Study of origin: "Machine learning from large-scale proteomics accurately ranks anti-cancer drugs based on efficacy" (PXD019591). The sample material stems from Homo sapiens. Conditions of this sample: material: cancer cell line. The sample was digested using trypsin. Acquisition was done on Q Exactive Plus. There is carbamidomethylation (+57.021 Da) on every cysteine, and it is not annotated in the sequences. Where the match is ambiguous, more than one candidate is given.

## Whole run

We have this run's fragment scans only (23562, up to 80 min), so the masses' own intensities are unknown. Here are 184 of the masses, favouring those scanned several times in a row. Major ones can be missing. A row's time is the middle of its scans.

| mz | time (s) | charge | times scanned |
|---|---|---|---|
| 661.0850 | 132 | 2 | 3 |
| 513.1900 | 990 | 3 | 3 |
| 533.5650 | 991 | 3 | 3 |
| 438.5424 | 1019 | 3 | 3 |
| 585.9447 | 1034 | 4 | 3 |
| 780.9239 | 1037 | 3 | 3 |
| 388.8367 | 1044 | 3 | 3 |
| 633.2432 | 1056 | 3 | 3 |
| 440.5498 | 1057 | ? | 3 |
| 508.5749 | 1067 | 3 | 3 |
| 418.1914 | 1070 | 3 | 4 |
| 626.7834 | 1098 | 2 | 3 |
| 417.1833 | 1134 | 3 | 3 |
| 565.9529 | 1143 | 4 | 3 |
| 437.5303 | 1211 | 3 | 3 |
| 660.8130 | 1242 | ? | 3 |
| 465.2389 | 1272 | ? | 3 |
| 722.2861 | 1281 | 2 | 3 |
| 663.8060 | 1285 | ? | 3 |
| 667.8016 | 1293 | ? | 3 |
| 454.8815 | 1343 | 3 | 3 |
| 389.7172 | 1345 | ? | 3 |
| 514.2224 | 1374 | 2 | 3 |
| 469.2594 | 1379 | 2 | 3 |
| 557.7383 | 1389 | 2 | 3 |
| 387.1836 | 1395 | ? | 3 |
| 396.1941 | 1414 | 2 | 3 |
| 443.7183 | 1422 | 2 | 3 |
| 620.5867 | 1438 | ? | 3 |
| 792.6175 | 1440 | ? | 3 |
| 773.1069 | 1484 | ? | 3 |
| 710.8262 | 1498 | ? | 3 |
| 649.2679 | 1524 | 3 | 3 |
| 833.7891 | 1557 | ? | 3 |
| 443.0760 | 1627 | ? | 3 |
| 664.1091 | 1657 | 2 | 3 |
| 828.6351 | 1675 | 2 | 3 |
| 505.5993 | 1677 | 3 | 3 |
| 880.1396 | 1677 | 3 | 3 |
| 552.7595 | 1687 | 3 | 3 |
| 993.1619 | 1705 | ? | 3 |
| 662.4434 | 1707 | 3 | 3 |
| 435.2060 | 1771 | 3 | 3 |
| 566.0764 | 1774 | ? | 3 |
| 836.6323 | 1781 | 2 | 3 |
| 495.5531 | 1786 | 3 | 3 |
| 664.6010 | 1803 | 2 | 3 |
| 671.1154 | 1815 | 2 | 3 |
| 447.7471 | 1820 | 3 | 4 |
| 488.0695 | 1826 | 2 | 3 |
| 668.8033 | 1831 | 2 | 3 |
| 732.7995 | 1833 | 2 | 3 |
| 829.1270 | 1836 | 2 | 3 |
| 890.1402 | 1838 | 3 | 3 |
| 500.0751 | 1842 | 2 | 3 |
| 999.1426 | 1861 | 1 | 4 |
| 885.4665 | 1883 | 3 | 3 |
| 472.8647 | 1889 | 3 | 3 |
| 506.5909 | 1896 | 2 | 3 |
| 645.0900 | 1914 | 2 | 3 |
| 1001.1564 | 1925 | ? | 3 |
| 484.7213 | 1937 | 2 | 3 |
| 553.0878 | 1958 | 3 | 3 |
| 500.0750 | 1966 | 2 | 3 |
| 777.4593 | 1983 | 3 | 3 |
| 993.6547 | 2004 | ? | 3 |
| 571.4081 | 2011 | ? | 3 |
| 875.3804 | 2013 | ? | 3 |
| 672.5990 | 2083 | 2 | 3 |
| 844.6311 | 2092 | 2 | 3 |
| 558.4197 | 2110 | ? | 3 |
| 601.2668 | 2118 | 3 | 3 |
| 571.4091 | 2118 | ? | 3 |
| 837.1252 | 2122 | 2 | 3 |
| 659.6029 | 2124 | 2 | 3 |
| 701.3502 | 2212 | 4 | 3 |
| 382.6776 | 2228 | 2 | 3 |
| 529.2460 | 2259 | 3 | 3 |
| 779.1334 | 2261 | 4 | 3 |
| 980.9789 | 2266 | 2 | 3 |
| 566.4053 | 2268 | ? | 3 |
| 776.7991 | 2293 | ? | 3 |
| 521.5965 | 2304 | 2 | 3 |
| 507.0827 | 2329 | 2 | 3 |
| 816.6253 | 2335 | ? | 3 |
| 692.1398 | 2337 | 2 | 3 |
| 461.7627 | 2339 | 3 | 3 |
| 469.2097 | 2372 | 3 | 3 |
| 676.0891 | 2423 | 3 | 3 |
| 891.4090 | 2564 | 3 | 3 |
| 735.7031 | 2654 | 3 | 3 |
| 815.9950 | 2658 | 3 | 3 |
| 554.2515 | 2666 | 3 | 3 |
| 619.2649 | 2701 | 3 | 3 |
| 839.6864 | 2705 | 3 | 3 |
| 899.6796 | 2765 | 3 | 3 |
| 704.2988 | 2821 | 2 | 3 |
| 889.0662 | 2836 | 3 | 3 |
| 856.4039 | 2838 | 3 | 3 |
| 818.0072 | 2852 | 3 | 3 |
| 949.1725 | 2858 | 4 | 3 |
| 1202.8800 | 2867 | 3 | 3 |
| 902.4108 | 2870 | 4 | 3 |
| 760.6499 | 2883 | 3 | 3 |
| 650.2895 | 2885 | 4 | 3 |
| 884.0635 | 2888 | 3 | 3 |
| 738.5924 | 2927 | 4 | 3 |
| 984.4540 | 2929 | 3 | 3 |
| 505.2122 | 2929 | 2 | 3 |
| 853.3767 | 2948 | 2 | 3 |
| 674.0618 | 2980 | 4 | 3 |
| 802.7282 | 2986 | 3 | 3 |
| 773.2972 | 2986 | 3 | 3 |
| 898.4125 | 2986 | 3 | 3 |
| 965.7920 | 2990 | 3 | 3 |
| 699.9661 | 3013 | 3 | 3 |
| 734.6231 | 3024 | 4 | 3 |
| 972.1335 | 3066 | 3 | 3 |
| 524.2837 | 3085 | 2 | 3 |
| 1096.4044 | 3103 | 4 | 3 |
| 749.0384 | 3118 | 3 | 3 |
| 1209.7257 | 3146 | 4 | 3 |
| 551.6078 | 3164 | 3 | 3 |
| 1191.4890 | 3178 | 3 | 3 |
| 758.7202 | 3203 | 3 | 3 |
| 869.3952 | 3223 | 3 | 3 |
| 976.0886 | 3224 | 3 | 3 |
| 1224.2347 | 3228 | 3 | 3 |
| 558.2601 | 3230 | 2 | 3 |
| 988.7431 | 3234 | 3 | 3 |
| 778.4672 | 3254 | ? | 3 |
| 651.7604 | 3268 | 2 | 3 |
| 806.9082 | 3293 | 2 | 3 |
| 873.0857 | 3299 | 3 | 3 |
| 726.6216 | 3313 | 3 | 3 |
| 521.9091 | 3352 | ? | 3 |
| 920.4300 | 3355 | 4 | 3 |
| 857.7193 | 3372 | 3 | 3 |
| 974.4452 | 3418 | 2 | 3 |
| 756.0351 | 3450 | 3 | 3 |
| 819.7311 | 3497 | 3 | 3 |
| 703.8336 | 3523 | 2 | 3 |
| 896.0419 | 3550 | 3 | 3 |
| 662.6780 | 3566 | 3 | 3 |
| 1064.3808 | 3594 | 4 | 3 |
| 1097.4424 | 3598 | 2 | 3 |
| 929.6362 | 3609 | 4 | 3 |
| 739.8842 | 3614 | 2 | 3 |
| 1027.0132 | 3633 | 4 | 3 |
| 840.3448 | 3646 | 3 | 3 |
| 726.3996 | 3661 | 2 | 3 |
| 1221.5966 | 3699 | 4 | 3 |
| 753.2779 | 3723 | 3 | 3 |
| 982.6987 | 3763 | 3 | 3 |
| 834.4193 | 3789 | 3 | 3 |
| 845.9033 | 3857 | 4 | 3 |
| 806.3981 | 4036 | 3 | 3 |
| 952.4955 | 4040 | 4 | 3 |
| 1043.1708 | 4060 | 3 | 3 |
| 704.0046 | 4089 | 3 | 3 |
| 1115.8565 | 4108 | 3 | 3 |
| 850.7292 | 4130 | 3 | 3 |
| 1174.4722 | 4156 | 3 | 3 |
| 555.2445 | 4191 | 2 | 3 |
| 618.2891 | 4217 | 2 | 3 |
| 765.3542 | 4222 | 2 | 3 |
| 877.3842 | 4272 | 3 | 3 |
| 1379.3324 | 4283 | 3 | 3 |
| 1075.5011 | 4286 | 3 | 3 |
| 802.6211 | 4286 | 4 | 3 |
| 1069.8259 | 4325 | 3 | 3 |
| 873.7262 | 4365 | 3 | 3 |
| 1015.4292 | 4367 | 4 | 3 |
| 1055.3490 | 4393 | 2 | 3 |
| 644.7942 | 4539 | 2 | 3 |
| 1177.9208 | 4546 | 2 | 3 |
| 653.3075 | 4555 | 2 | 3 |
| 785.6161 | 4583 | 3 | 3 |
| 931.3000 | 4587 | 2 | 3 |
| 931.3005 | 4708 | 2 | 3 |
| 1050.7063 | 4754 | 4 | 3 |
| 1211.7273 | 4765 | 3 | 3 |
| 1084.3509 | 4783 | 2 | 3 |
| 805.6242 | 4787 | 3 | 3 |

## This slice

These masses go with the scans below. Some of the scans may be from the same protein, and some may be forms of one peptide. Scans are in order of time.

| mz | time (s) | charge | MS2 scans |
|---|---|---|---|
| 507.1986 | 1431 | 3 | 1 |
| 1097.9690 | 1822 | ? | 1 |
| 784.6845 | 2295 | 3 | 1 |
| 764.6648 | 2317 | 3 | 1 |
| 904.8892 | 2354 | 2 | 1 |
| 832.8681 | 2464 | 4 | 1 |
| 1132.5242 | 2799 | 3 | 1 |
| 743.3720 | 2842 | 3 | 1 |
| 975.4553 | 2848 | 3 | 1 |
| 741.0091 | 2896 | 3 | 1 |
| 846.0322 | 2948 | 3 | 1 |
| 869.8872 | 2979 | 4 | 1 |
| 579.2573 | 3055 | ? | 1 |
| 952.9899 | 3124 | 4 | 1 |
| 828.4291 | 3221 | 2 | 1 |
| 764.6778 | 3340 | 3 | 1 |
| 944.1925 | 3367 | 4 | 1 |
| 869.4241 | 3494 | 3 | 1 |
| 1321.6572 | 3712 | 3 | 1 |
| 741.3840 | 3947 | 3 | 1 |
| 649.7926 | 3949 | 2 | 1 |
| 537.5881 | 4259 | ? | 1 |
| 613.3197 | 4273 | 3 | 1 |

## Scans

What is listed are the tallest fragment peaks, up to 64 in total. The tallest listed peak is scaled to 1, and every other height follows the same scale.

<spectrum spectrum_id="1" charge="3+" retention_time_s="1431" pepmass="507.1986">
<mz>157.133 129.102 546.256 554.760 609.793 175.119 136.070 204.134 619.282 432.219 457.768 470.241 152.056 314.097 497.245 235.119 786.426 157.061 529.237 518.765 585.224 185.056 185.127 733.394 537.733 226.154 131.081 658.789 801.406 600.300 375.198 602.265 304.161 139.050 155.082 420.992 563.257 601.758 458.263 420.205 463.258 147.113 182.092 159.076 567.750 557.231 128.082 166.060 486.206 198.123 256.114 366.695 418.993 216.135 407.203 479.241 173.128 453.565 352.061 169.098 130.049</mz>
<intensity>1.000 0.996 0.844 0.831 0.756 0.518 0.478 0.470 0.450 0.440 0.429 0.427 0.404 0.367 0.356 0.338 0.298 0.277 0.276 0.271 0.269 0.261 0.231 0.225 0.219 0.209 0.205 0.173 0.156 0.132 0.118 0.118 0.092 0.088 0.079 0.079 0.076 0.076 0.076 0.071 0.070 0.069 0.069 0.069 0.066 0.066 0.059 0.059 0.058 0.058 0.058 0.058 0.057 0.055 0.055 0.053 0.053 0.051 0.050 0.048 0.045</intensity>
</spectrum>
Proposed peptide: S[Phospho]DEDRYQNGAER
P(correct): 0.99
Alternatives: none
Ions assigned: {"y1 +R": 175.119, "y2 +E": 304.161, "y3 +A": 375.198, "y4 +G": 432.219, "y5 +N": 546.256, "y8^2+ +RYQ": 497.245, "y9^2+ +D": 554.760, "y10^2+ +E": 619.282, "y5-17": 529.237, "b2-98": 185.056, "b3-98": 314.097, "b5-98": 585.224, "int. DRYQ": 563.257}

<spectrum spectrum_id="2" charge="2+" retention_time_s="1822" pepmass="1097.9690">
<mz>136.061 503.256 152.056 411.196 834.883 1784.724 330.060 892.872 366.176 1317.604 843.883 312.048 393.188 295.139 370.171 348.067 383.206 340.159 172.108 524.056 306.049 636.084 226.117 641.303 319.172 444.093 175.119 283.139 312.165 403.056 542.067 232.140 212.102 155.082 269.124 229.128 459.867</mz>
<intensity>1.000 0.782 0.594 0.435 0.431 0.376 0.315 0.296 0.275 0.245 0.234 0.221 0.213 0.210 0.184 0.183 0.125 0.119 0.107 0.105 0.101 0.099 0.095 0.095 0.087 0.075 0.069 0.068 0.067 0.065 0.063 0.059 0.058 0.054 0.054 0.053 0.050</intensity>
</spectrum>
Proposed peptide: GGPGAAPGGASPASSSSAASS[Phospho]PSSGR
P(correct): 0.70
Alternatives: GGPGAAPGGASPASSSSAAS[Phospho]SPSSGR (prob. 0.10); anything else (prob. 0.20)
Same sequence; the site is what is uncertain.
Ions assigned (best match): {"y1 +R": 175.119, "y2 +G": 232.140, "y3 +S": 319.172, "y5 +PS": 503.256, "y20": 1784.724, "y20^2+": 892.872, "b3 +GGP": 212.102, "b4 +G": 269.124, "b5 +A": 340.159, "b6 +A": 411.196, "y15-98": 1317.604, "y20-98^2+": 843.883, "b6-18": 393.188, "a5": 312.165, "int. PGA": 226.117, "int. GPGA": 283.139, "int. PGGAS": 370.171}

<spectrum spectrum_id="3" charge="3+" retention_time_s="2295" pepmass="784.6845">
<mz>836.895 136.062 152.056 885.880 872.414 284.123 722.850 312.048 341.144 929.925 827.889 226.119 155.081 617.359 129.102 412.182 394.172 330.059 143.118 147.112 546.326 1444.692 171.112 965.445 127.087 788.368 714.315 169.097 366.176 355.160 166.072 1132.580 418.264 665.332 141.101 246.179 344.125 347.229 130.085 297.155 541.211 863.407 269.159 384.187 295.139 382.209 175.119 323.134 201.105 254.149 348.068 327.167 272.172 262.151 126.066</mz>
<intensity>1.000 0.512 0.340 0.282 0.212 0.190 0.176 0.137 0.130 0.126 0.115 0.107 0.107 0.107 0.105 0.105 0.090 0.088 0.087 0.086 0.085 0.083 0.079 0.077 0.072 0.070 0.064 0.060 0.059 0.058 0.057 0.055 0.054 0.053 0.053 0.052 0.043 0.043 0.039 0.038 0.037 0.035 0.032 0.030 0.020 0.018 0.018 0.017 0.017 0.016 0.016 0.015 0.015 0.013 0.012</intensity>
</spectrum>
Proposed peptide: VAGPADAPMDS[Phospho]GAEEEKAGAATVK
P(correct): 0.99
Alternatives: none
Ions assigned: {"y1 +K": 147.112, "y2 +V": 246.179, "y3 +T": 347.229, "y4 +A": 418.264, "y6 +GA": 546.326, "y7 +A": 617.359, "y11": 1132.580, "y14^2+ +S[Phospho]GA": 714.315, "y17^2+ +PMD": 885.880, "b2 +VA": 171.112, "y1-18": 129.102, "y1-17": 130.085, "y14-98^2+": 665.332, "y15-98": 1444.692, "y15-98^2+": 722.850, "y16-98^2+": 788.368, "y17-98^2+": 836.895, "y18-98^2+": 872.414, "y19-98^2+": 929.925, "y20-98^2+": 965.445, "a2": 143.118, "int. GP-28": 127.087, "int. PA-28": 141.101, "int. GP": 155.081, "int. PA": 169.097, "int. AGP": 226.119, "int. PAD": 284.123, "int. AGPA": 297.155, "int. GPAD": 341.144, "int. PMD": 344.125, "int. PADA": 355.160}

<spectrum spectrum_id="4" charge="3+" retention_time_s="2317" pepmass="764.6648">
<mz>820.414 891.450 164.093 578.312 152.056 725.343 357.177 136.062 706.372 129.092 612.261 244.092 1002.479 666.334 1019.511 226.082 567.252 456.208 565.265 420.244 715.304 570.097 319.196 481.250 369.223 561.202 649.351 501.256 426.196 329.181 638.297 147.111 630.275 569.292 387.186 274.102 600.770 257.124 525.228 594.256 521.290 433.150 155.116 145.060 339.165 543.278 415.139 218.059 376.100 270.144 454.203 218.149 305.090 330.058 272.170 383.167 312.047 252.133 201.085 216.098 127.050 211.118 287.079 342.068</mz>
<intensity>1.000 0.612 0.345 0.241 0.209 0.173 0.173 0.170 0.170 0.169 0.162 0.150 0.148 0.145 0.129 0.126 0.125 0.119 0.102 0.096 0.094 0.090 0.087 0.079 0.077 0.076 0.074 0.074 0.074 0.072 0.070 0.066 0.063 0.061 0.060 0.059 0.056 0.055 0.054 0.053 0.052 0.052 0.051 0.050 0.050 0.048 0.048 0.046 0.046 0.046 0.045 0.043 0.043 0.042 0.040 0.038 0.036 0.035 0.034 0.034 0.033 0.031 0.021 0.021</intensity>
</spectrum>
Proposed peptide: S[Phospho]SSISGEICGSQQAGGGAGTTTAK
P(correct): 0.35
Alternatives: SSS[Phospho]ISGEICGSQQAGGGAGTTTAK (prob. 0.30); SS[Phospho]SISGEICGSQQAGGGAGTTTAK (prob. 0.25)
Same sequence; the site is what is uncertain.
Ions assigned (best match): {"y1 +K": 147.111, "y2 +A": 218.149, "y3 +T": 319.196, "y4 +T": 420.244, "y5 +T": 521.290, "y6 +G": 578.312, "y7 +A": 649.351, "y8 +G": 706.372, "y10 +GG": 820.414, "y11 +A": 891.450, "y12 +Q": 1019.511, "b3 +S[Phospho]SS": 342.068, "y12-17": 1002.479, "y12-18^2+": 501.256, "b3-98": 244.092, "b4-98": 357.177, "b7-98": 630.275, "int. SG-18": 127.050, "int. SG": 145.060, "int. SQ": 216.098, "int. CG": 218.059, "int. QQ": 257.124, "int. SGE": 274.102, "int. CGS-18": 287.079, "int. CGS": 305.090, "int. ISGE": 387.186, "int. CGSQ": 433.150}

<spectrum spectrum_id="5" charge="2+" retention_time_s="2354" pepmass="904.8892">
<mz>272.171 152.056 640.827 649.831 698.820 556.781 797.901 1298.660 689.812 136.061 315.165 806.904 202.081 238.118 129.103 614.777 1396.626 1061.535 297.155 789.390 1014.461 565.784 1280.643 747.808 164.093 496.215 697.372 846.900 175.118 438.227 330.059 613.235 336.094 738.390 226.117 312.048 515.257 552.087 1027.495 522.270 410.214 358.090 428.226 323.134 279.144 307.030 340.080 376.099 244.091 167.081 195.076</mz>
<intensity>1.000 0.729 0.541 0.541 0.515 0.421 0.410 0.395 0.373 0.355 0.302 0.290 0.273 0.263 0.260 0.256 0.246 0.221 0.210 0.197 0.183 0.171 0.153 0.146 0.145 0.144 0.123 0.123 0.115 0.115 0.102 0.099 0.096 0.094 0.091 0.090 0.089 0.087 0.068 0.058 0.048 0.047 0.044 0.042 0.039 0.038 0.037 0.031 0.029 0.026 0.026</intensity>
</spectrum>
Proposed peptide: NSLPAS[Phospho]PAHQLSSS[Phospho]PR
P(correct): 0.95
Alternatives: none
Ions assigned: {"y1 +R": 175.118, "y2 +P": 272.171, "y5 +SSS[Phospho]": 613.235, "y8^2+ +HQL": 496.215, "y13^2+": 747.808, "b2 +NS": 202.081, "b3 +L": 315.165, "y4-98": 428.226, "y5-98": 515.257, "y10-98": 1061.535, "y11-98^2+": 614.777, "y13-98": 1396.626, "y13-98^2+": 698.820, "b3-18": 297.155, "int. PAS[Phospho]": 336.094}

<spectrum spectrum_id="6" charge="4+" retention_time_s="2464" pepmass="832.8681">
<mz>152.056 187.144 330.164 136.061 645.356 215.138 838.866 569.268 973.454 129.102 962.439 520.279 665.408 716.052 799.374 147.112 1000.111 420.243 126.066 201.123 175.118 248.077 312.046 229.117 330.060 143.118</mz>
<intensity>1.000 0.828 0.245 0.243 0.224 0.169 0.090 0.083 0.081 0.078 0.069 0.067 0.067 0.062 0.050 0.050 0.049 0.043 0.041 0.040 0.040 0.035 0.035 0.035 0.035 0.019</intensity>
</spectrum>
Proposed peptide: TIDLGAAAHYTGDKAS[Phospho]PDQNASTHT[Phospho]PQSSVK
P(correct): 0.25
Alternatives: TIDLGAAAHYTGDKAS[Phospho]PDQNAS[Phospho]THTPQSSVK (prob. 0.10); TIDLGAAAHYTGDKAS[Phospho]PDQNAST[Phospho]HTPQSSVK (prob. 0.05); anything else (prob. 0.60)
Same sequence; the site is what is uncertain.
Ions assigned (best match): {"y1 +K": 147.112, "y4 +SSV": 420.243, "y6 +PQ": 645.356, "y15^2+": 838.866, "b2 +TI": 215.138, "b3 +D": 330.164, "y1-18": 129.102, "a2": 187.144, "int. ID-28": 201.123, "int. ID": 229.117}

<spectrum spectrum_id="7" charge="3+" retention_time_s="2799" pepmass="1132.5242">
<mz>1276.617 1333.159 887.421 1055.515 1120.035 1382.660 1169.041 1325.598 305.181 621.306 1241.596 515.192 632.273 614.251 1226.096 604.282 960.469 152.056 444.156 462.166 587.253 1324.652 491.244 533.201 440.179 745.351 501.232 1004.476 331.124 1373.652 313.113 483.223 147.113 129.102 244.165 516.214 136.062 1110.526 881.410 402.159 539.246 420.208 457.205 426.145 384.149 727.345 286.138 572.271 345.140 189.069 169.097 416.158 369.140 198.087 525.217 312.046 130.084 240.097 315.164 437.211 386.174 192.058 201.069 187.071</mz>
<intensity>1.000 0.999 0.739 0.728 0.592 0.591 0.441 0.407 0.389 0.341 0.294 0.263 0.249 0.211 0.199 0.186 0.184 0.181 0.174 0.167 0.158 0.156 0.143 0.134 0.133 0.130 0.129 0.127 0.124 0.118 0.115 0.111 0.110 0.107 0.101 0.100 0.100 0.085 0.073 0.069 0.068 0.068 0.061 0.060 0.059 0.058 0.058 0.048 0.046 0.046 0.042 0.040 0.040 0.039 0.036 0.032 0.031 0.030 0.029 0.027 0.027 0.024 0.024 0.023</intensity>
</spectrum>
Proposed peptide: MGGTDAVITNVSGSVSSAGRPASAS[Phospho]PAPNANADGTK
P(correct): 0.70
Alternatives: MGGTDAVITNVSGSVSSAGRPAS[Phospho]ASPAPNANADGTK (prob. 0.15); anything else (prob. 0.15)
Same sequence; the site is what is uncertain.
Ions assigned (best match): {"y1 +K": 147.113, "y3 +GT": 305.181, "y4 +D": 420.208, "y5 +A": 491.244, "y9": 887.421, "y11 +PA": 1055.515, "y18^2+": 881.410, "y25^2+": 1169.041, "y29^2+": 1382.660, "b2 +MG": 189.069, "b5 +GTD": 462.166, "b6 +A": 533.201, "b7 +V": 632.273, "b8 +I": 745.351, "y1-18": 129.102, "y1-17": 130.084, "y25-98^2+": 1120.035, "y29-18^2+": 1373.652, "b5-18": 444.156, "b6-18": 515.192, "b7-18": 614.251, "b8-18": 727.345, "int. PA": 169.097, "int. DA": 187.071, "int. DAV": 286.138, "int. TNV": 315.164, "int. GGTD": 331.124, "int. GTDA": 345.140}

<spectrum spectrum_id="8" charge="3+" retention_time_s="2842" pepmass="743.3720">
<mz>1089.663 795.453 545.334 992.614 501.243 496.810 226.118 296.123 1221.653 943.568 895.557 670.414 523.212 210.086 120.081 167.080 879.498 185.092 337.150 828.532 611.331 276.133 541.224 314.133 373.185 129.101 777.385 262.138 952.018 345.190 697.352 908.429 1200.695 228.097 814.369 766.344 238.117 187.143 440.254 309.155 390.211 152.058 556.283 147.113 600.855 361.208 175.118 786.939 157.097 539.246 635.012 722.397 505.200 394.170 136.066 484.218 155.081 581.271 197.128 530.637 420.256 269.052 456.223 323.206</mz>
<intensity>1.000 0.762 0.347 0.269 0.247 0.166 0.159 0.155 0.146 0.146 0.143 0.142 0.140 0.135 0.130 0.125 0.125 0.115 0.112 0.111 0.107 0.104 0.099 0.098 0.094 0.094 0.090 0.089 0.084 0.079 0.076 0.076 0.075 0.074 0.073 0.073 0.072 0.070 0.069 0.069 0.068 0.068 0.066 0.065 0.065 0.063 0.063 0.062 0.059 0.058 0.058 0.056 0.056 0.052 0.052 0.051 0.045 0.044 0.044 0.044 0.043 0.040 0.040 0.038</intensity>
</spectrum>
Proposed peptide: S[Phospho]TGPSEPGAFQPPPKPVIVDK
P(correct): 0.70
Alternatives: ST[Phospho]GPSEPGAFQPPPKPVIVDK (prob. 0.25)
Same sequence; the site is what is uncertain.
Ions assigned (best match): {"y1 +K": 147.113, "y2 +D": 262.138, "y3 +V": 361.208, "y6 +PVI": 670.414, "y8 +PK": 895.557, "y9 +P": 992.614, "y9^2+": 496.810, "y10 +P": 1089.663, "y10^2+": 545.334, "y15^2+": 795.453, "y18^2+ +PSE": 952.018, "y18^3+": 635.012, "b2 +S[Phospho]T": 269.052, "y1-18": 129.101, "y11-17": 1200.695, "y11-17^2+": 600.855, "y15-17^2+": 786.939, "b3-98": 228.097, "b6-98": 541.224, "int. GP": 155.081, "int. PS-28": 157.097, "int. PS-18": 167.080, "int. PS": 185.092, "int. PV": 197.128, "int. QP": 226.118, "int. FQ": 276.133, "int. PSE-18": 296.123, "int. PSE": 314.133, "int. PPK": 323.206, "int. FQP": 373.185, "int. PPPK": 420.256, "int. PGAFQ": 501.243, "int. PSEPGA": 539.246, "imm(F)": 120.081}

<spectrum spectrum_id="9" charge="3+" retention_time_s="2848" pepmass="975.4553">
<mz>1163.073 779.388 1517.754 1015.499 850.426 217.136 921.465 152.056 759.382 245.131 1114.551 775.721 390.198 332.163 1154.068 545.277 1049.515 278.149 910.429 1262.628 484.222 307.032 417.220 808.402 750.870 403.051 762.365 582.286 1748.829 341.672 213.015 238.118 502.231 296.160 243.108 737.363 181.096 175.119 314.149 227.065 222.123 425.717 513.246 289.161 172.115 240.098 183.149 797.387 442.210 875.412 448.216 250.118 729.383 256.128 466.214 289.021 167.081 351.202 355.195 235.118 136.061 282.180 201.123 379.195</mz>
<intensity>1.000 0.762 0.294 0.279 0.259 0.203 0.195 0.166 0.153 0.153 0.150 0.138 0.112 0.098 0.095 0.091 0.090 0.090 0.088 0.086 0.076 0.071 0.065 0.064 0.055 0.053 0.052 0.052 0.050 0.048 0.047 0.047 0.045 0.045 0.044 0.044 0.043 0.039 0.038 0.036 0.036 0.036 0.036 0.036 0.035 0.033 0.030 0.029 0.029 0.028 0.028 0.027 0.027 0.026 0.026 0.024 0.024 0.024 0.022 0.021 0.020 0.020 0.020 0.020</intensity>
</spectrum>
Proposed peptide: MLSST[Phospho]PPTPIACAPSAVNQAAPHQQNR
P(correct): 0.60
Alternatives: MLSS[Phospho]TPPTPIACAPSAVNQAAPHQQNR (prob. 0.35); MLS[Phospho]STPPTPIACAPSAVNQAAPHQQNR (prob. 0.05)
Same sequence; the site is what is uncertain.
Ions assigned (best match): {"y1 +R": 175.119, "y2 +N": 289.161, "y3 +Q": 417.220, "y4 +Q": 545.277, "y5^2+ +H": 341.672, "y6 +P": 779.388, "y6^2+": 390.198, "y7 +A": 850.426, "y7^2+": 425.717, "y8 +A": 921.465, "y9 +Q": 1049.515, "y10^2+ +N": 582.286, "y11 +V": 1262.628, "y14 +PSA": 1517.754, "y14^2+": 759.382, "y16 +CA": 1748.829, "y17^2+ +A": 910.429, "y19^2+ +PI": 1015.499, "y21^2+ +PT": 1114.551, "y22^2+ +P": 1163.073, "b2 +ML": 245.131, "b3 +S": 332.163, "y6-17": 762.365, "y14-17^2+": 750.870, "y22-18^2+": 1154.068, "b3-18": 314.149, "b5-98": 502.231, "b8-98": 797.387, "a2": 217.136, "int. LS": 201.123, "int. PH": 235.118, "int. APS-18": 238.118, "int. NQ": 243.108, "int. APS": 256.128, "int. PPT-18": 278.149, "int. PIA": 282.180, "int. PPT": 296.160, "int. PSAV": 355.195, "int. PIAC": 442.210, "int. PIACA": 513.246}

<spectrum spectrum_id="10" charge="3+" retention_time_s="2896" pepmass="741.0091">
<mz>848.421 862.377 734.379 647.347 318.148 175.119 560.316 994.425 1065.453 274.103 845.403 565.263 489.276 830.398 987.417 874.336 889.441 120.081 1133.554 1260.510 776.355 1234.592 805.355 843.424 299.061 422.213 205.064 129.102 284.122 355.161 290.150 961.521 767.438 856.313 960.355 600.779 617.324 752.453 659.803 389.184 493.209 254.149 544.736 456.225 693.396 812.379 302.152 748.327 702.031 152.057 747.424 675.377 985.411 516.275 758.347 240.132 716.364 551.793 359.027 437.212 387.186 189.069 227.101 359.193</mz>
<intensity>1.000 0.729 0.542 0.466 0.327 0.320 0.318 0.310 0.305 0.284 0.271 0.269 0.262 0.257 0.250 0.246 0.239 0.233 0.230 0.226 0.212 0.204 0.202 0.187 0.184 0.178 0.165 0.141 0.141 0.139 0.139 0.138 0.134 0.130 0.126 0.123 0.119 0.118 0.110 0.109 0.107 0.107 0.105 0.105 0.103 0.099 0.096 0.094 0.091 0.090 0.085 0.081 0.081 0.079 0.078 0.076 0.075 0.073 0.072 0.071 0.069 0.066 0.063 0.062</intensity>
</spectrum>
Proposed peptide: KQSES[Phospho]SFITGDINSSASLNR
P(correct): 0.45
Alternatives: KQS[Phospho]ESSFITGDINSSASLNR (prob. 0.40); KQSESS[Phospho]FITGDINSSASLNR (prob. 0.10)
Same sequence; the site is what is uncertain.
Ions assigned (best match): {"y1 +R": 175.119, "y4 +SLN": 489.276, "y5 +A": 560.316, "y6 +S": 647.347, "y7 +S": 734.379, "y8 +N": 848.421, "y11 +GDI": 1133.554, "y12 +T": 1234.592, "b7": 874.336, "b8 +I": 987.417, "b9^2+ +T": 544.736, "b11 +GD": 1260.510, "y7-18": 716.364, "b2-17": 240.132, "b2-18^2+": 120.081, "b7-98": 776.355, "b8-98": 889.441, "int. TGD": 274.103, "int. SASL": 359.193, "int. ITGD": 387.186}

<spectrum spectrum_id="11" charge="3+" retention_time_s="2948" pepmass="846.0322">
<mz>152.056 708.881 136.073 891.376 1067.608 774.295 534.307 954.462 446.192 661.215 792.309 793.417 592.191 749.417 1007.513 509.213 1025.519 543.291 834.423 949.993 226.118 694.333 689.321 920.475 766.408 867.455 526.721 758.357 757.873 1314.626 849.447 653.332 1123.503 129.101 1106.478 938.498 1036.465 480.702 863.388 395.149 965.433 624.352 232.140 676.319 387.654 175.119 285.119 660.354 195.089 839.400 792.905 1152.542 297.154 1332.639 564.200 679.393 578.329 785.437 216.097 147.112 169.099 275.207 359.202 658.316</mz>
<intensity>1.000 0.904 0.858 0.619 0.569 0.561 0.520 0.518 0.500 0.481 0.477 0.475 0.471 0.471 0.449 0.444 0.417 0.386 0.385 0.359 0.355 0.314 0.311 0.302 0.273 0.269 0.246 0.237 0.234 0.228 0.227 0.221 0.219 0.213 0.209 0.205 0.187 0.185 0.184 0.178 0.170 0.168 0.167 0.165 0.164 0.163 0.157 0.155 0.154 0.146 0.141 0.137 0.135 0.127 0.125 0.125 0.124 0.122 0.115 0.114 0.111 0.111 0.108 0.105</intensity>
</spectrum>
Proposed peptide: HGS[Phospho]MVSLVSGASGYSATSTS[Phospho]SFKK
P(correct): 0.50
Alternatives: HGS[Phospho]MVSLVSGASGYSATSTSS[Phospho]FKK (prob. 0.40)
Same sequence; the site is what is uncertain.
Ions assigned (best match): {"y1 +K": 147.112, "y2 +K": 275.207, "y8": 965.433, "y9 +A": 1036.465, "y10 +S": 1123.503, "b2 +HG": 195.089, "b5 +S[Phospho]MV": 592.191, "b7 +SL": 792.309, "b8 +V": 891.376, "b8^2+": 446.192, "b11 +SGA": 1106.478, "y1-18": 129.101, "y5-98": 578.329, "y7-98": 766.408, "y8-98": 867.455, "y9-98": 938.498, "y10-98": 1025.519, "y13-98": 1332.639, "b4-98": 395.149, "b6-18": 661.215, "b7-98": 694.333, "b7-18": 774.295, "b7-18^2+": 387.654, "b9-18^2+": 480.702, "b10-18^2+": 509.213, "b13-98": 1152.542, "b14-98^2+": 658.316, "a5": 564.200, "a8": 863.388, "int. SGA": 216.097}

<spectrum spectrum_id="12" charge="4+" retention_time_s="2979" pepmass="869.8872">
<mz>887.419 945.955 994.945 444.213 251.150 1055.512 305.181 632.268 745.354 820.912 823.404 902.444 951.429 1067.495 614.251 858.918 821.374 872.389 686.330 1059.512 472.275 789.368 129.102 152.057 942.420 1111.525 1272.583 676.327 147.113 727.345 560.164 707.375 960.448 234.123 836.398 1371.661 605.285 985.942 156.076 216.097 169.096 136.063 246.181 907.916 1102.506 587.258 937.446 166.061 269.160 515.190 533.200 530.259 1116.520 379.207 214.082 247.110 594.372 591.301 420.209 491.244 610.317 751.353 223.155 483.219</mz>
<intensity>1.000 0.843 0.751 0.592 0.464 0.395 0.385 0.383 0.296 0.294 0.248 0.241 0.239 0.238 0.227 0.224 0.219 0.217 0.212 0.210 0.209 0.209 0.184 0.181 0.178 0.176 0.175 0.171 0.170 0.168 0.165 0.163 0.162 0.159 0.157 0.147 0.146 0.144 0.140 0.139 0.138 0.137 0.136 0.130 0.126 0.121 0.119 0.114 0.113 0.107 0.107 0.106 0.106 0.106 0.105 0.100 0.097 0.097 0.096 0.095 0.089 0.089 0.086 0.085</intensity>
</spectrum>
Proposed peptide: MGGTDAVITNVSGSVSSAGRPAS[Phospho]AS[Phospho]PAPNANADGTK as its M+1 isotope
P(correct): 0.95
Alternatives: none
Ions assigned: {"y1 +K": 147.113, "y3 +GT": 305.181, "y4 +D": 420.209, "y5 +A": 491.244, "y6 +N": 605.285, "y7 +A": 676.327, "y9 +PN": 887.419, "y9^2+": 444.213, "y11 +PA": 1055.512, "b6": 533.200, "b7 +V": 632.268, "b8 +I": 745.354, "b10 +TN": 960.448, "b11 +V": 1059.512, "y1-18": 129.102, "y18-98^2+": 872.389, "y19-98^2+": 907.916, "y20-98^2+": 951.429, "y21-98^2+": 994.945, "b6-18": 515.190, "b7-18": 614.251, "b8-18": 727.345, "b10-18": 942.420, "b14-18": 1272.583, "b15-18": 1371.661, "int. PA": 169.096, "int. TN": 216.097}

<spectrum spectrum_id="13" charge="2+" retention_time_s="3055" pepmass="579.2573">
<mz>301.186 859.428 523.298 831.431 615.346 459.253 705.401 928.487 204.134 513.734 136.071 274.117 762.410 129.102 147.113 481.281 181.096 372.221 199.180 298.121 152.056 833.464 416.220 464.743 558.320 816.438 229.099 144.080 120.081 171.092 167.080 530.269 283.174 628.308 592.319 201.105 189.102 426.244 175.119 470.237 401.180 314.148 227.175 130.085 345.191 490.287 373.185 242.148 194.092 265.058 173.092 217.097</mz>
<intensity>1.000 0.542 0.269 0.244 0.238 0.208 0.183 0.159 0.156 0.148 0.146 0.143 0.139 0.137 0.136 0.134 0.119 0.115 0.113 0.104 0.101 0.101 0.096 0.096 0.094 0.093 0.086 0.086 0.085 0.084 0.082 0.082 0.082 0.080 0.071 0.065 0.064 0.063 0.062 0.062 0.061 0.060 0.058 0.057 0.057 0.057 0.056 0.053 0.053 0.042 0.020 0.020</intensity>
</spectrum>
Proposed peptide: MPS[Phospho]FGVSAPGK
P(correct): 0.99
Alternatives: none
Ions assigned: {"y1 +K": 147.113, "y2 +G": 204.134, "y3 +P": 301.186, "y4 +A": 372.221, "y5 +S": 459.253, "y6 +V": 558.320, "y7 +G": 615.346, "y8 +F": 762.410, "y10^2+ +PS[Phospho]": 513.734, "b2 +MP": 229.099, "y1-18": 129.102, "y1-17": 130.085, "y3-18": 283.174, "y9-98": 831.431, "y9-98^2+": 416.220, "y10-98": 928.487, "y10-98^2+": 464.743, "b3-98": 298.121, "a2": 201.105, "precursor-98^2+": 530.269, "int. PS[Phospho]": 265.058, "imm(F)": 120.081}

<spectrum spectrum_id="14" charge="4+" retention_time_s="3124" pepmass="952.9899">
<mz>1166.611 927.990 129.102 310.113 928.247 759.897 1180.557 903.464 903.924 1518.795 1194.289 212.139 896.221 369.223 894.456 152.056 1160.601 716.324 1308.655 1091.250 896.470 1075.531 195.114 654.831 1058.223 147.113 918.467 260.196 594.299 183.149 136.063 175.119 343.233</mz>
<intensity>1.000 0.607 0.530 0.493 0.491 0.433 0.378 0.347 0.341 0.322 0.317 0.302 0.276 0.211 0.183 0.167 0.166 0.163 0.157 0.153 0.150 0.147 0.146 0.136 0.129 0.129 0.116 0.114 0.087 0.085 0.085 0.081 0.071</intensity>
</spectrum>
Proposed peptide: KT[Phospho]PEVVQSTRPIIEGSISQGTPIKFDNNSGQSAIK as its M+2 isotope
P(correct): 0.50
Alternatives: KTPEVVQSTRPIIEGSISQGT[Phospho]PIKFDNNSGQSAIK as its M+2 isotope (prob. 0.10); KTPEVVQS[Phospho]TRPIIEGSISQGTPIKFDNNSGQSAIK as its M+2 isotope (prob. 0.10); KTPEVVQSTRPIIEGS[Phospho]ISQGTPIKFDNNSGQSAIK as its M+2 isotope (prob. 0.05); anything else (prob. 0.25)
Same sequence; the site is what is uncertain.
Ions assigned (best match): {"y1 +K": 147.113, "y2 +I": 260.196, "y9": 918.467, "y11 +FD": 1180.557, "y12 +K": 1308.655, "y12^2+": 654.831, "y14 +PI": 1518.795, "y14^2+": 759.897, "y30^3+": 1058.223, "y31^3+ +V": 1091.250, "y33^3+ +PE": 1166.611, "b2 +KT[Phospho]": 310.113, "y1-18": 129.102, "y17-17^2+": 894.456, "b2-98": 212.139, "precursor-98^4+": 927.990, "precursor-98^4+ iso1": 928.247}

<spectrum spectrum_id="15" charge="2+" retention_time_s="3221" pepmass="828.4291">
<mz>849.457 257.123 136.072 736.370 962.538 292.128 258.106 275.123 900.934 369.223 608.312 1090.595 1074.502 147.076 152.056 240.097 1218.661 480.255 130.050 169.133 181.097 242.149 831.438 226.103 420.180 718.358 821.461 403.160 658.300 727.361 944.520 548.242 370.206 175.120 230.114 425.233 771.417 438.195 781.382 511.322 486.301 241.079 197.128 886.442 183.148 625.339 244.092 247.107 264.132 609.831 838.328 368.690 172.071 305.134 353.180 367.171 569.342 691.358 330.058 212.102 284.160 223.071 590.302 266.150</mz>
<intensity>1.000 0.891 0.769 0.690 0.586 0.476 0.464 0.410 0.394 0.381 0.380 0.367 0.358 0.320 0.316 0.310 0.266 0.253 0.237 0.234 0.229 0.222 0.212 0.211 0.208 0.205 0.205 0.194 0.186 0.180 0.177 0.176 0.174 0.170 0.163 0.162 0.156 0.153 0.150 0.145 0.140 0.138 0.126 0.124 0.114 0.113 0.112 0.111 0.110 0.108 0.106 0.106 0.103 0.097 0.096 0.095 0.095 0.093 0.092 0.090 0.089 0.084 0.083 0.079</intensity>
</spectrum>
Proposed peptide: HTQLQQILQQYQQ
P(correct): 0.99
Alternatives: none
Ions assigned: {"y1 +Q": 147.076, "y3 +YQ": 438.195, "b3 +HTQ": 367.171, "b4 +L": 480.255, "b5 +Q": 608.312, "b6 +Q": 736.370, "b6^2+": 368.690, "b7 +I": 849.457, "b7^2+": 425.233, "b8 +L": 962.538, "b9 +Q": 1090.595, "b10 +Q": 1218.661, "b10^2+": 609.831, "b11^2+ +Y": 691.358, "y1-17": 130.050, "y2-18": 257.123, "y2-17": 258.106, "y4-18": 548.242, "b5-18": 590.302, "b6-18": 718.358, "b7-18": 831.438, "b8-18": 944.520, "a7": 821.461, "int. QLQ": 370.206}

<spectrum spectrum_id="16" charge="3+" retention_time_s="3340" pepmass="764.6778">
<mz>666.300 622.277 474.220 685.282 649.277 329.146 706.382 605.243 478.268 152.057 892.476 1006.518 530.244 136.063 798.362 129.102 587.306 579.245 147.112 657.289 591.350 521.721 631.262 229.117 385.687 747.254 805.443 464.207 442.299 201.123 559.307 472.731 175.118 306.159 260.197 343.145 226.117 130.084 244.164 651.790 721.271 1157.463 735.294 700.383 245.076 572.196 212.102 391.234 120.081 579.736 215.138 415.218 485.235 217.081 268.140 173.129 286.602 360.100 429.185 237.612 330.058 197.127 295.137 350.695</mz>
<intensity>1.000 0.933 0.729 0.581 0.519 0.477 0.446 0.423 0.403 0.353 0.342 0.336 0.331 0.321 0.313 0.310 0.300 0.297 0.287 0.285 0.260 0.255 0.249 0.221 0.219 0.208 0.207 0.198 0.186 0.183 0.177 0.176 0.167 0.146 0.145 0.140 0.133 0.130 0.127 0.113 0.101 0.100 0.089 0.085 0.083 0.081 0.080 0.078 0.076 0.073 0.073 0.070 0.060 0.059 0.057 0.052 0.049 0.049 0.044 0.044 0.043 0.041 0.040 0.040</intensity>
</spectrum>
Proposed peptide: [Gln->pyro-Glu]-QRS[Phospho]HILEDDENSVDISMLK
P(correct): 0.99
Alternatives: none
Ions assigned: {"y1 +K": 147.112, "y2 +L": 260.197, "y3 +M": 391.234, "y4 +S": 478.268, "y5 +I": 591.350, "y6 +D": 706.382, "y7 +V": 805.443, "y8 +S": 892.476, "y9 +N": 1006.518, "b2 +[Gln->pyro-Glu]-QR": 268.140, "b4 +S[Phospho]H": 572.196, "b4^2+": 286.602, "b5 +I": 685.282, "b5^2+": 343.145, "b6 +L": 798.362, "b7^2+ +E": 464.207, "b8^2+ +D": 521.721, "b9 +D": 1157.463, "y1-18": 129.102, "y1-17": 130.084, "b4-98": 474.220, "b4-98^2+": 237.612, "b5-98": 587.306, "b6-98": 700.383, "b6-98^2+": 350.695, "b7-98^2+": 415.218, "b8-98^2+": 472.731, "b9-98^2+": 530.244, "b11-98^2+": 651.790, "b12-18^2+": 735.294, "a5": 657.289, "int. IS-28": 173.129, "int. IS": 201.123, "int. ED-28": 217.081, "int. DI": 229.117, "int. ED": 245.076, "int. EDD": 360.100}

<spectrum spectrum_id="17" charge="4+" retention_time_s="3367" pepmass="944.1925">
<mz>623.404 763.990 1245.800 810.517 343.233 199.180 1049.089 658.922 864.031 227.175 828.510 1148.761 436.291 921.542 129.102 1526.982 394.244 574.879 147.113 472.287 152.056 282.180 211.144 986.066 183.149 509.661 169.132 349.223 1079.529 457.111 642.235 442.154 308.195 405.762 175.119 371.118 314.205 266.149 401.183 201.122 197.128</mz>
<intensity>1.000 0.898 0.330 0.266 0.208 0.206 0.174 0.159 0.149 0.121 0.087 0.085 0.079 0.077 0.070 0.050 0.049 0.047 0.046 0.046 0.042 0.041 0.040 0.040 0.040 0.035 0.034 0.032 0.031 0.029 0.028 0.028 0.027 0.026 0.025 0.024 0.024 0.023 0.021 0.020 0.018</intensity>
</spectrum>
Proposed peptide: ILSS[Phospho]MGNDDKSS[Phospho]IAGS[Phospho]EDAEPLAPPIKPIKPVTR
P(correct): 0.25
Alternatives: ILSS[Phospho]MGNDDKS[Phospho]SIAGS[Phospho]EDAEPLAPPIKPIKPVTR (prob. 0.25); ILSSMGNDDKS[Phospho]S[Phospho]IAGS[Phospho]EDAEPLAPPIKPIKPVTR (prob. 0.20); anything else (prob. 0.30)
Same sequence; the site is what is uncertain.
Ions assigned (best match): {"y1 +R": 175.119, "y4 +PVT": 472.287, "y7 +PIK": 810.517, "y7^2+": 405.762, "y10^2+ +PIK": 574.879, "y11 +P": 1245.800, "y11^2+": 623.404, "y12^2+ +A": 658.922, "y14 +PL": 1526.982, "y14^2+": 763.990, "y14^3+": 509.661, "y15^2+ +E": 828.510, "y16^2+ +A": 864.031, "y17^2+ +D": 921.542, "y18^2+ +E": 986.066, "b2 +IL": 227.175, "b3 +S": 314.205, "y20-98^2+": 1049.089, "a2": 199.180, "int. PV-28": 169.132, "int. PL-28": 183.149, "int. PV": 197.128, "int. LS": 201.122, "int. PL": 211.144, "int. APP": 266.149, "int. PLA": 282.180, "int. PPI": 308.195, "int. PPIK": 436.291}

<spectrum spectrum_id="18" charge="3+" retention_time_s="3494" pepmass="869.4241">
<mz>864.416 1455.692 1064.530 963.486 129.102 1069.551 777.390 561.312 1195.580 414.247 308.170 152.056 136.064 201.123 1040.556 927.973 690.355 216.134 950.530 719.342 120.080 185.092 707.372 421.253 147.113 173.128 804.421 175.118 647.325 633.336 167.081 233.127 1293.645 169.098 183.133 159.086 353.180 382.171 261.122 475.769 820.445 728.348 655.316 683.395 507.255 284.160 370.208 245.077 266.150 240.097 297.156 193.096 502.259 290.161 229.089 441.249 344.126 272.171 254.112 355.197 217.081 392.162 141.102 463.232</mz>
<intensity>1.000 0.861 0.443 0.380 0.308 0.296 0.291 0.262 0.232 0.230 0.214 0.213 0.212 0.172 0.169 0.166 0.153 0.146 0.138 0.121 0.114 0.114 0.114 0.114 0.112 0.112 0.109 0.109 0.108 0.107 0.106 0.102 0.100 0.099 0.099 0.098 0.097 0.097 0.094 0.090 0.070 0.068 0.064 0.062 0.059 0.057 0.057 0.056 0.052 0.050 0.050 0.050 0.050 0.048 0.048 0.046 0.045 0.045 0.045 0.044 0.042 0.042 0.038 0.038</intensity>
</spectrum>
Proposed peptide: ISTS[Phospho]PSVALSKPYMTVSSEFPAAR
P(correct): 0.80
Alternatives: IST[Phospho]SPSVALSKPYMTVSSEFPAAR (prob. 0.15)
Same sequence; the site is what is uncertain.
Ions assigned (best match): {"y1 +R": 175.118, "y4 +PAA": 414.247, "y5 +F": 561.312, "y6 +E": 690.355, "y7 +S": 777.390, "y8 +S": 864.416, "y9 +V": 963.486, "y10 +T": 1064.530, "y11 +M": 1195.580, "y13 +PY": 1455.692, "y13^2+": 728.348, "y17^2+": 927.973, "y20^2+ +PSV": 1069.551, "b2 +IS": 201.123, "y13-18^2+": 719.342, "b3-18": 284.160, "a2": 173.128, "int. PA-28": 141.102, "int. PS-18": 167.081, "int. PA": 169.098, "int. PS": 185.092, "int. SK": 216.134, "int. SE": 217.081, "int. PY-28": 233.127, "int. PY": 261.122, "int. PSVA": 355.197, "int. PYM": 392.162, "imm(F)": 120.080}

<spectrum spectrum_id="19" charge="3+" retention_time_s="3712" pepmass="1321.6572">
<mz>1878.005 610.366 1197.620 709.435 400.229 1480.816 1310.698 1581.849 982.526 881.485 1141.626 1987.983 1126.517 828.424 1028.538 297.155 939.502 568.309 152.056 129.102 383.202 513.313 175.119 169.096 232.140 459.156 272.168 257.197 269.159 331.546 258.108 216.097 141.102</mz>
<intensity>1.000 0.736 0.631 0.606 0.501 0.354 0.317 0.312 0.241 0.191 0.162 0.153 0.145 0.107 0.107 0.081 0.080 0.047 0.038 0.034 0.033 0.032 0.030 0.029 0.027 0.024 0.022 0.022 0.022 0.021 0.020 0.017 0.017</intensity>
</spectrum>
Proposed peptide: KKS[Phospho]MEELTVIQCTSQELPAQTGLLSQTGDVPLPAGR
P(correct): 0.85
Alternatives: anything else (prob. 0.15)
Ions assigned: {"y1 +R": 175.119, "y2 +G": 232.140, "y4 +PA": 400.229, "y5 +L": 513.313, "y6 +P": 610.366, "y7 +V": 709.435, "y9 +GD": 881.485, "y10 +T": 982.526, "y12 +SQ": 1197.620, "y13 +L": 1310.698, "y15 +GL": 1480.816, "y16 +T": 1581.849, "y19 +PAQ": 1878.005, "y19^2+": 939.502, "b2 +KK": 257.197, "b2^2+": 129.102, "b9": 1126.517, "y4-17": 383.202, "b7-98": 828.424, "b9-98": 1028.538, "b10-98": 1141.626, "b17-98": 1987.983, "int. PA-28": 141.102, "int. PA": 169.096, "int. SQ": 216.097, "int. QE": 258.108, "int. PAQ": 297.155, "int. PAQTGL": 568.309}

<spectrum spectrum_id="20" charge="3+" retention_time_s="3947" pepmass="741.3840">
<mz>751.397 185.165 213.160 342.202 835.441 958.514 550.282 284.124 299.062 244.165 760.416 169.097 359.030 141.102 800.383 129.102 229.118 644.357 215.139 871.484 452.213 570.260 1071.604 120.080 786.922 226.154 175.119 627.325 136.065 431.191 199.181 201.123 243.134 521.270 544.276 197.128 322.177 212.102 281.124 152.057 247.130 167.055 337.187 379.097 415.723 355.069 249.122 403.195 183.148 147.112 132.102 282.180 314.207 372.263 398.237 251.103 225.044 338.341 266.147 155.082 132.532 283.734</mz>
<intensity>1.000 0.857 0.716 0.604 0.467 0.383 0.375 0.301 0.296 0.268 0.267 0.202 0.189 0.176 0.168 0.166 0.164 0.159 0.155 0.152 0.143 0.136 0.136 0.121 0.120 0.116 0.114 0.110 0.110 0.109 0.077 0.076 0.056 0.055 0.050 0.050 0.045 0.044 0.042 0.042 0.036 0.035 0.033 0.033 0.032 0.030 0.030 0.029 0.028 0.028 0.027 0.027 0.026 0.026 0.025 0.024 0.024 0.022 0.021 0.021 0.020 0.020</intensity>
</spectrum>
Proposed peptide: IVELPAPADFLSLS[Phospho]SETKPK
P(correct): 0.55
Alternatives: IVELPAPADFLSLSS[Phospho]ETKPK (prob. 0.40)
Same sequence; the site is what is uncertain.
Ions assigned (best match): {"y1 +K": 147.112, "y2 +P": 244.165, "y3 +K": 372.263, "y14^2+": 800.383, "b2 +IV": 213.160, "b3 +E": 342.202, "y1-18": 129.102, "y2-18": 226.154, "y8-98": 871.484, "y9-98": 958.514, "y10-98": 1071.604, "y14-98^2+": 751.397, "y15-98^2+": 786.922, "y16-98^2+": 835.441, "a2": 185.165, "a3": 314.207, "int. PA-28": 141.102, "int. PA": 169.097, "int. LS": 201.123, "int. EL-28": 215.139, "int. VE": 229.118, "int. EL": 243.134, "int. PAP": 266.147, "int. LPA": 282.180, "int. PAD": 284.124, "int. PAPA": 337.187, "int. PADF": 431.191, "int. PAPAD": 452.213, "int. PADFL": 544.276, "imm(F)": 120.080}

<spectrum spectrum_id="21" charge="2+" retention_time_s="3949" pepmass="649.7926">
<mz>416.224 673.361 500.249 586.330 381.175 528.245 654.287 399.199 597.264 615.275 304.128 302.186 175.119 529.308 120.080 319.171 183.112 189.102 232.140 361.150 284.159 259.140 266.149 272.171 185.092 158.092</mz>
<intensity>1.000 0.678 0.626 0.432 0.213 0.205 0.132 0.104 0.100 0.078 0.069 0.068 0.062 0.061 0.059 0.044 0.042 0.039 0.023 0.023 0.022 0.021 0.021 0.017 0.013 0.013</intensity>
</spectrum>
Proposed peptide: [Gln->pyro-Glu]-QSIS[Phospho]FSGLPSGR
P(correct): 0.90
Alternatives: [Gln->pyro-Glu]-QS[Phospho]ISFSGLPSGR (prob. 0.05)
Same sequence; the site is what is uncertain.
Ions assigned (best match): {"y1 +R": 175.119, "y2 +G": 232.140, "y3 +S": 319.171, "y4 +P": 416.224, "y5 +L": 529.308, "y6 +G": 586.330, "y7 +S": 673.361, "y1-17": 158.092, "y4-17": 399.199, "b4-98": 381.175, "b5-98": 528.245, "b6-98": 615.275, "a3": 284.159, "int. PS": 185.092, "imm(F)": 120.080}

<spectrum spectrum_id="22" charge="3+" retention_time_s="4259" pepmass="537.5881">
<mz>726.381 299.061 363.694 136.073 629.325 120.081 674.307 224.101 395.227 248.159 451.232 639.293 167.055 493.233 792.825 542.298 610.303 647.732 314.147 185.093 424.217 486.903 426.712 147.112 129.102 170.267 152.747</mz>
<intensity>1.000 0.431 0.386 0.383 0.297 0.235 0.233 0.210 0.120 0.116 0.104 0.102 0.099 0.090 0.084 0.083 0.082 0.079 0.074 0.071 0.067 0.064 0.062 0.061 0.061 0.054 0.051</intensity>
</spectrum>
Proposed peptide: S[Phospho]PGSISYLPSFFTK
P(correct): 0.65
Alternatives: SPGSIS[Phospho]YLPSFFTK (prob. 0.15); SPGS[Phospho]ISYLPSFFTK (prob. 0.15)
Same sequence; the site is what is uncertain.
Ions assigned (best match): {"y1 +K": 147.112, "y2 +T": 248.159, "y3 +F": 395.227, "y4 +F": 542.298, "y5 +S": 629.325, "y6 +P": 726.381, "y6^2+": 363.694, "y1-18": 129.102, "b3-98": 224.101, "b5-98": 424.217, "b7-98": 674.307, "int. PS": 185.093, "imm(F)": 120.081, "imm(Y)": 136.073}

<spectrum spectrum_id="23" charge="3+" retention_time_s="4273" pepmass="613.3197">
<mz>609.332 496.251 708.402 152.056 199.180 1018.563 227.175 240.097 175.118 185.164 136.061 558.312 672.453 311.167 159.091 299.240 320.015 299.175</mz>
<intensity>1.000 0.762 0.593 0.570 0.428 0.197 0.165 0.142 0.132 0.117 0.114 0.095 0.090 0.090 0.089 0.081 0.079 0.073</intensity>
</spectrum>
Proposed peptide: LLLDTS[Phospho]PPGGVVLSSFR
P(correct): 0.80
Alternatives: LLLDT[Phospho]SPPGGVVLSSFR (prob. 0.10)
Same sequence; the site is what is uncertain.
Ions assigned (best match): {"y1 +R": 175.118, "y4 +SSF": 496.251, "y5 +L": 609.332, "y6 +V": 708.402, "y10": 1018.563, "y11^2+ +P": 558.312, "b2 +LL": 227.175, "a2": 199.180}

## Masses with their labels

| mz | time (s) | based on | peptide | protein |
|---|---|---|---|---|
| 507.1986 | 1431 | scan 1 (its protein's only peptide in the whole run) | S[Phospho]DEDRYQNGAER | CWC22 (rests on one peptide) |
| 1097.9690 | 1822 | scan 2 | GGPGAAPGGASPASSSSAASS[Phospho]PSSGR (uncertain) | KLF16, if the peptide is right |
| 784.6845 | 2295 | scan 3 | VAGPADAPMDS[Phospho]GAEEEKAGAATVK | DOT1L |
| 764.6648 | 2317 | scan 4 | S[Phospho]SSISGEICGSQQAGGGAGTTTAK (site uncertain) | RIMS3 |
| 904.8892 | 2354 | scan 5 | NSLPAS[Phospho]PAHQLSSS[Phospho]PR | DOT1L |
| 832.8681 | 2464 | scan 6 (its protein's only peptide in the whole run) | TIDLGAAAHYTGDKAS[Phospho]PDQNASTHT[Phospho]PQSSVK (only a guess) | CLINT1, if the peptide is right (rests on one peptide) |
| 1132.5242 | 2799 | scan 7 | MGGTDAVITNVSGSVSSAGRPASAS[Phospho]PAPNANADGTK (site uncertain) | BCOR |
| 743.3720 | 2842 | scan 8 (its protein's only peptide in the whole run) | S[Phospho]TGPSEPGAFQPPPKPVIVDK (site uncertain) | MRPL19 (rests on one peptide) |
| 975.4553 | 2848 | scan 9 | MLSST[Phospho]PPTPIACAPSAVNQAAPHQQNR (site uncertain) | NCOR1 |
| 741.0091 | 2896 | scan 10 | KQSES[Phospho]SFITGDINSSASLNR (site uncertain) | ADGRL3 |
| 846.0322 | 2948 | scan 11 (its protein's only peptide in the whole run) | HGS[Phospho]MVSLVSGASGYSATSTS[Phospho]SFKK (site uncertain) | CERT1 (rests on one peptide) |
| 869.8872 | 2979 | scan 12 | MGGTDAVITNVSGSVSSAGRPAS[Phospho]AS[Phospho]PAPNANADGTK as its M+1 isotope | BCOR |
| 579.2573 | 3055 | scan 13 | MPS[Phospho]FGVSAPGK | AHNAK2 |
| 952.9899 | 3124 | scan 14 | KT[Phospho]PEVVQSTRPIIEGSISQGTPIKFDNNSGQSAIK as its M+2 isotope (uncertain) | NCOR1, if the peptide is right |
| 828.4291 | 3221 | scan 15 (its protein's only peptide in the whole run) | HTQLQQILQQYQQ | YLPM1 (rests on one peptide) |
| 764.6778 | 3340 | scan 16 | [Gln->pyro-Glu]-QRS[Phospho]HILEDDENSVDISMLK | WDHD1 |
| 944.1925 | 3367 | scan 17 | ILSS[Phospho]MGNDDKSS[Phospho]IAGS[Phospho]EDAEPLAPPIKPIKPVTR (only a guess) | KMT2A, if the peptide is right |
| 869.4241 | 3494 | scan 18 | ISTS[Phospho]PSVALSKPYMTVSSEFPAAR (site uncertain) | BCOR |
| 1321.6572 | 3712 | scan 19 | KKS[Phospho]MEELTVIQCTSQELPAQTGLLSQTGDVPLPAGR | Uncharacterized protein FLJ45252 (Q6ZSR9) |
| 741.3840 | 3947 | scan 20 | IVELPAPADFLSLS[Phospho]SETKPK (site uncertain) | EDC4 |
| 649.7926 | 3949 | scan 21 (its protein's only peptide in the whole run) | [Gln->pyro-Glu]-QSIS[Phospho]FSGLPSGR (site uncertain) | ZFP36 (rests on one peptide) |
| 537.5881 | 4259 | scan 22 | S[Phospho]PGSISYLPSFFTK (site uncertain) | NCOR1 |
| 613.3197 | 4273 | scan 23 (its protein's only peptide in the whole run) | LLLDTS[Phospho]PPGGVVLSSFR (site uncertain) | RGL2 (rests on one peptide) |

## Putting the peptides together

- Scans 3 and 5: 2 peptides of Histone-lysine N-methyltransferase, H3 lysine-79 specific (DOT1L, Q8TEK3). These scans cover residues 364-387 and 996-1011 of its 1537 residues.
- Scans 7, 12 and 18: 2 peptides of BCL-6 corepressor (BCOR, Q6W2J9). These scans cover residues 364-387 and 547-582 of its 1755 residues.
- Scans 9 and 22: 2 peptides of Nuclear receptor corepressor 1 (NCOR1, O75376). These scans cover residues 2184-2197 and 2392-2418 of its 2440 residues. Scan 14 may belong here too.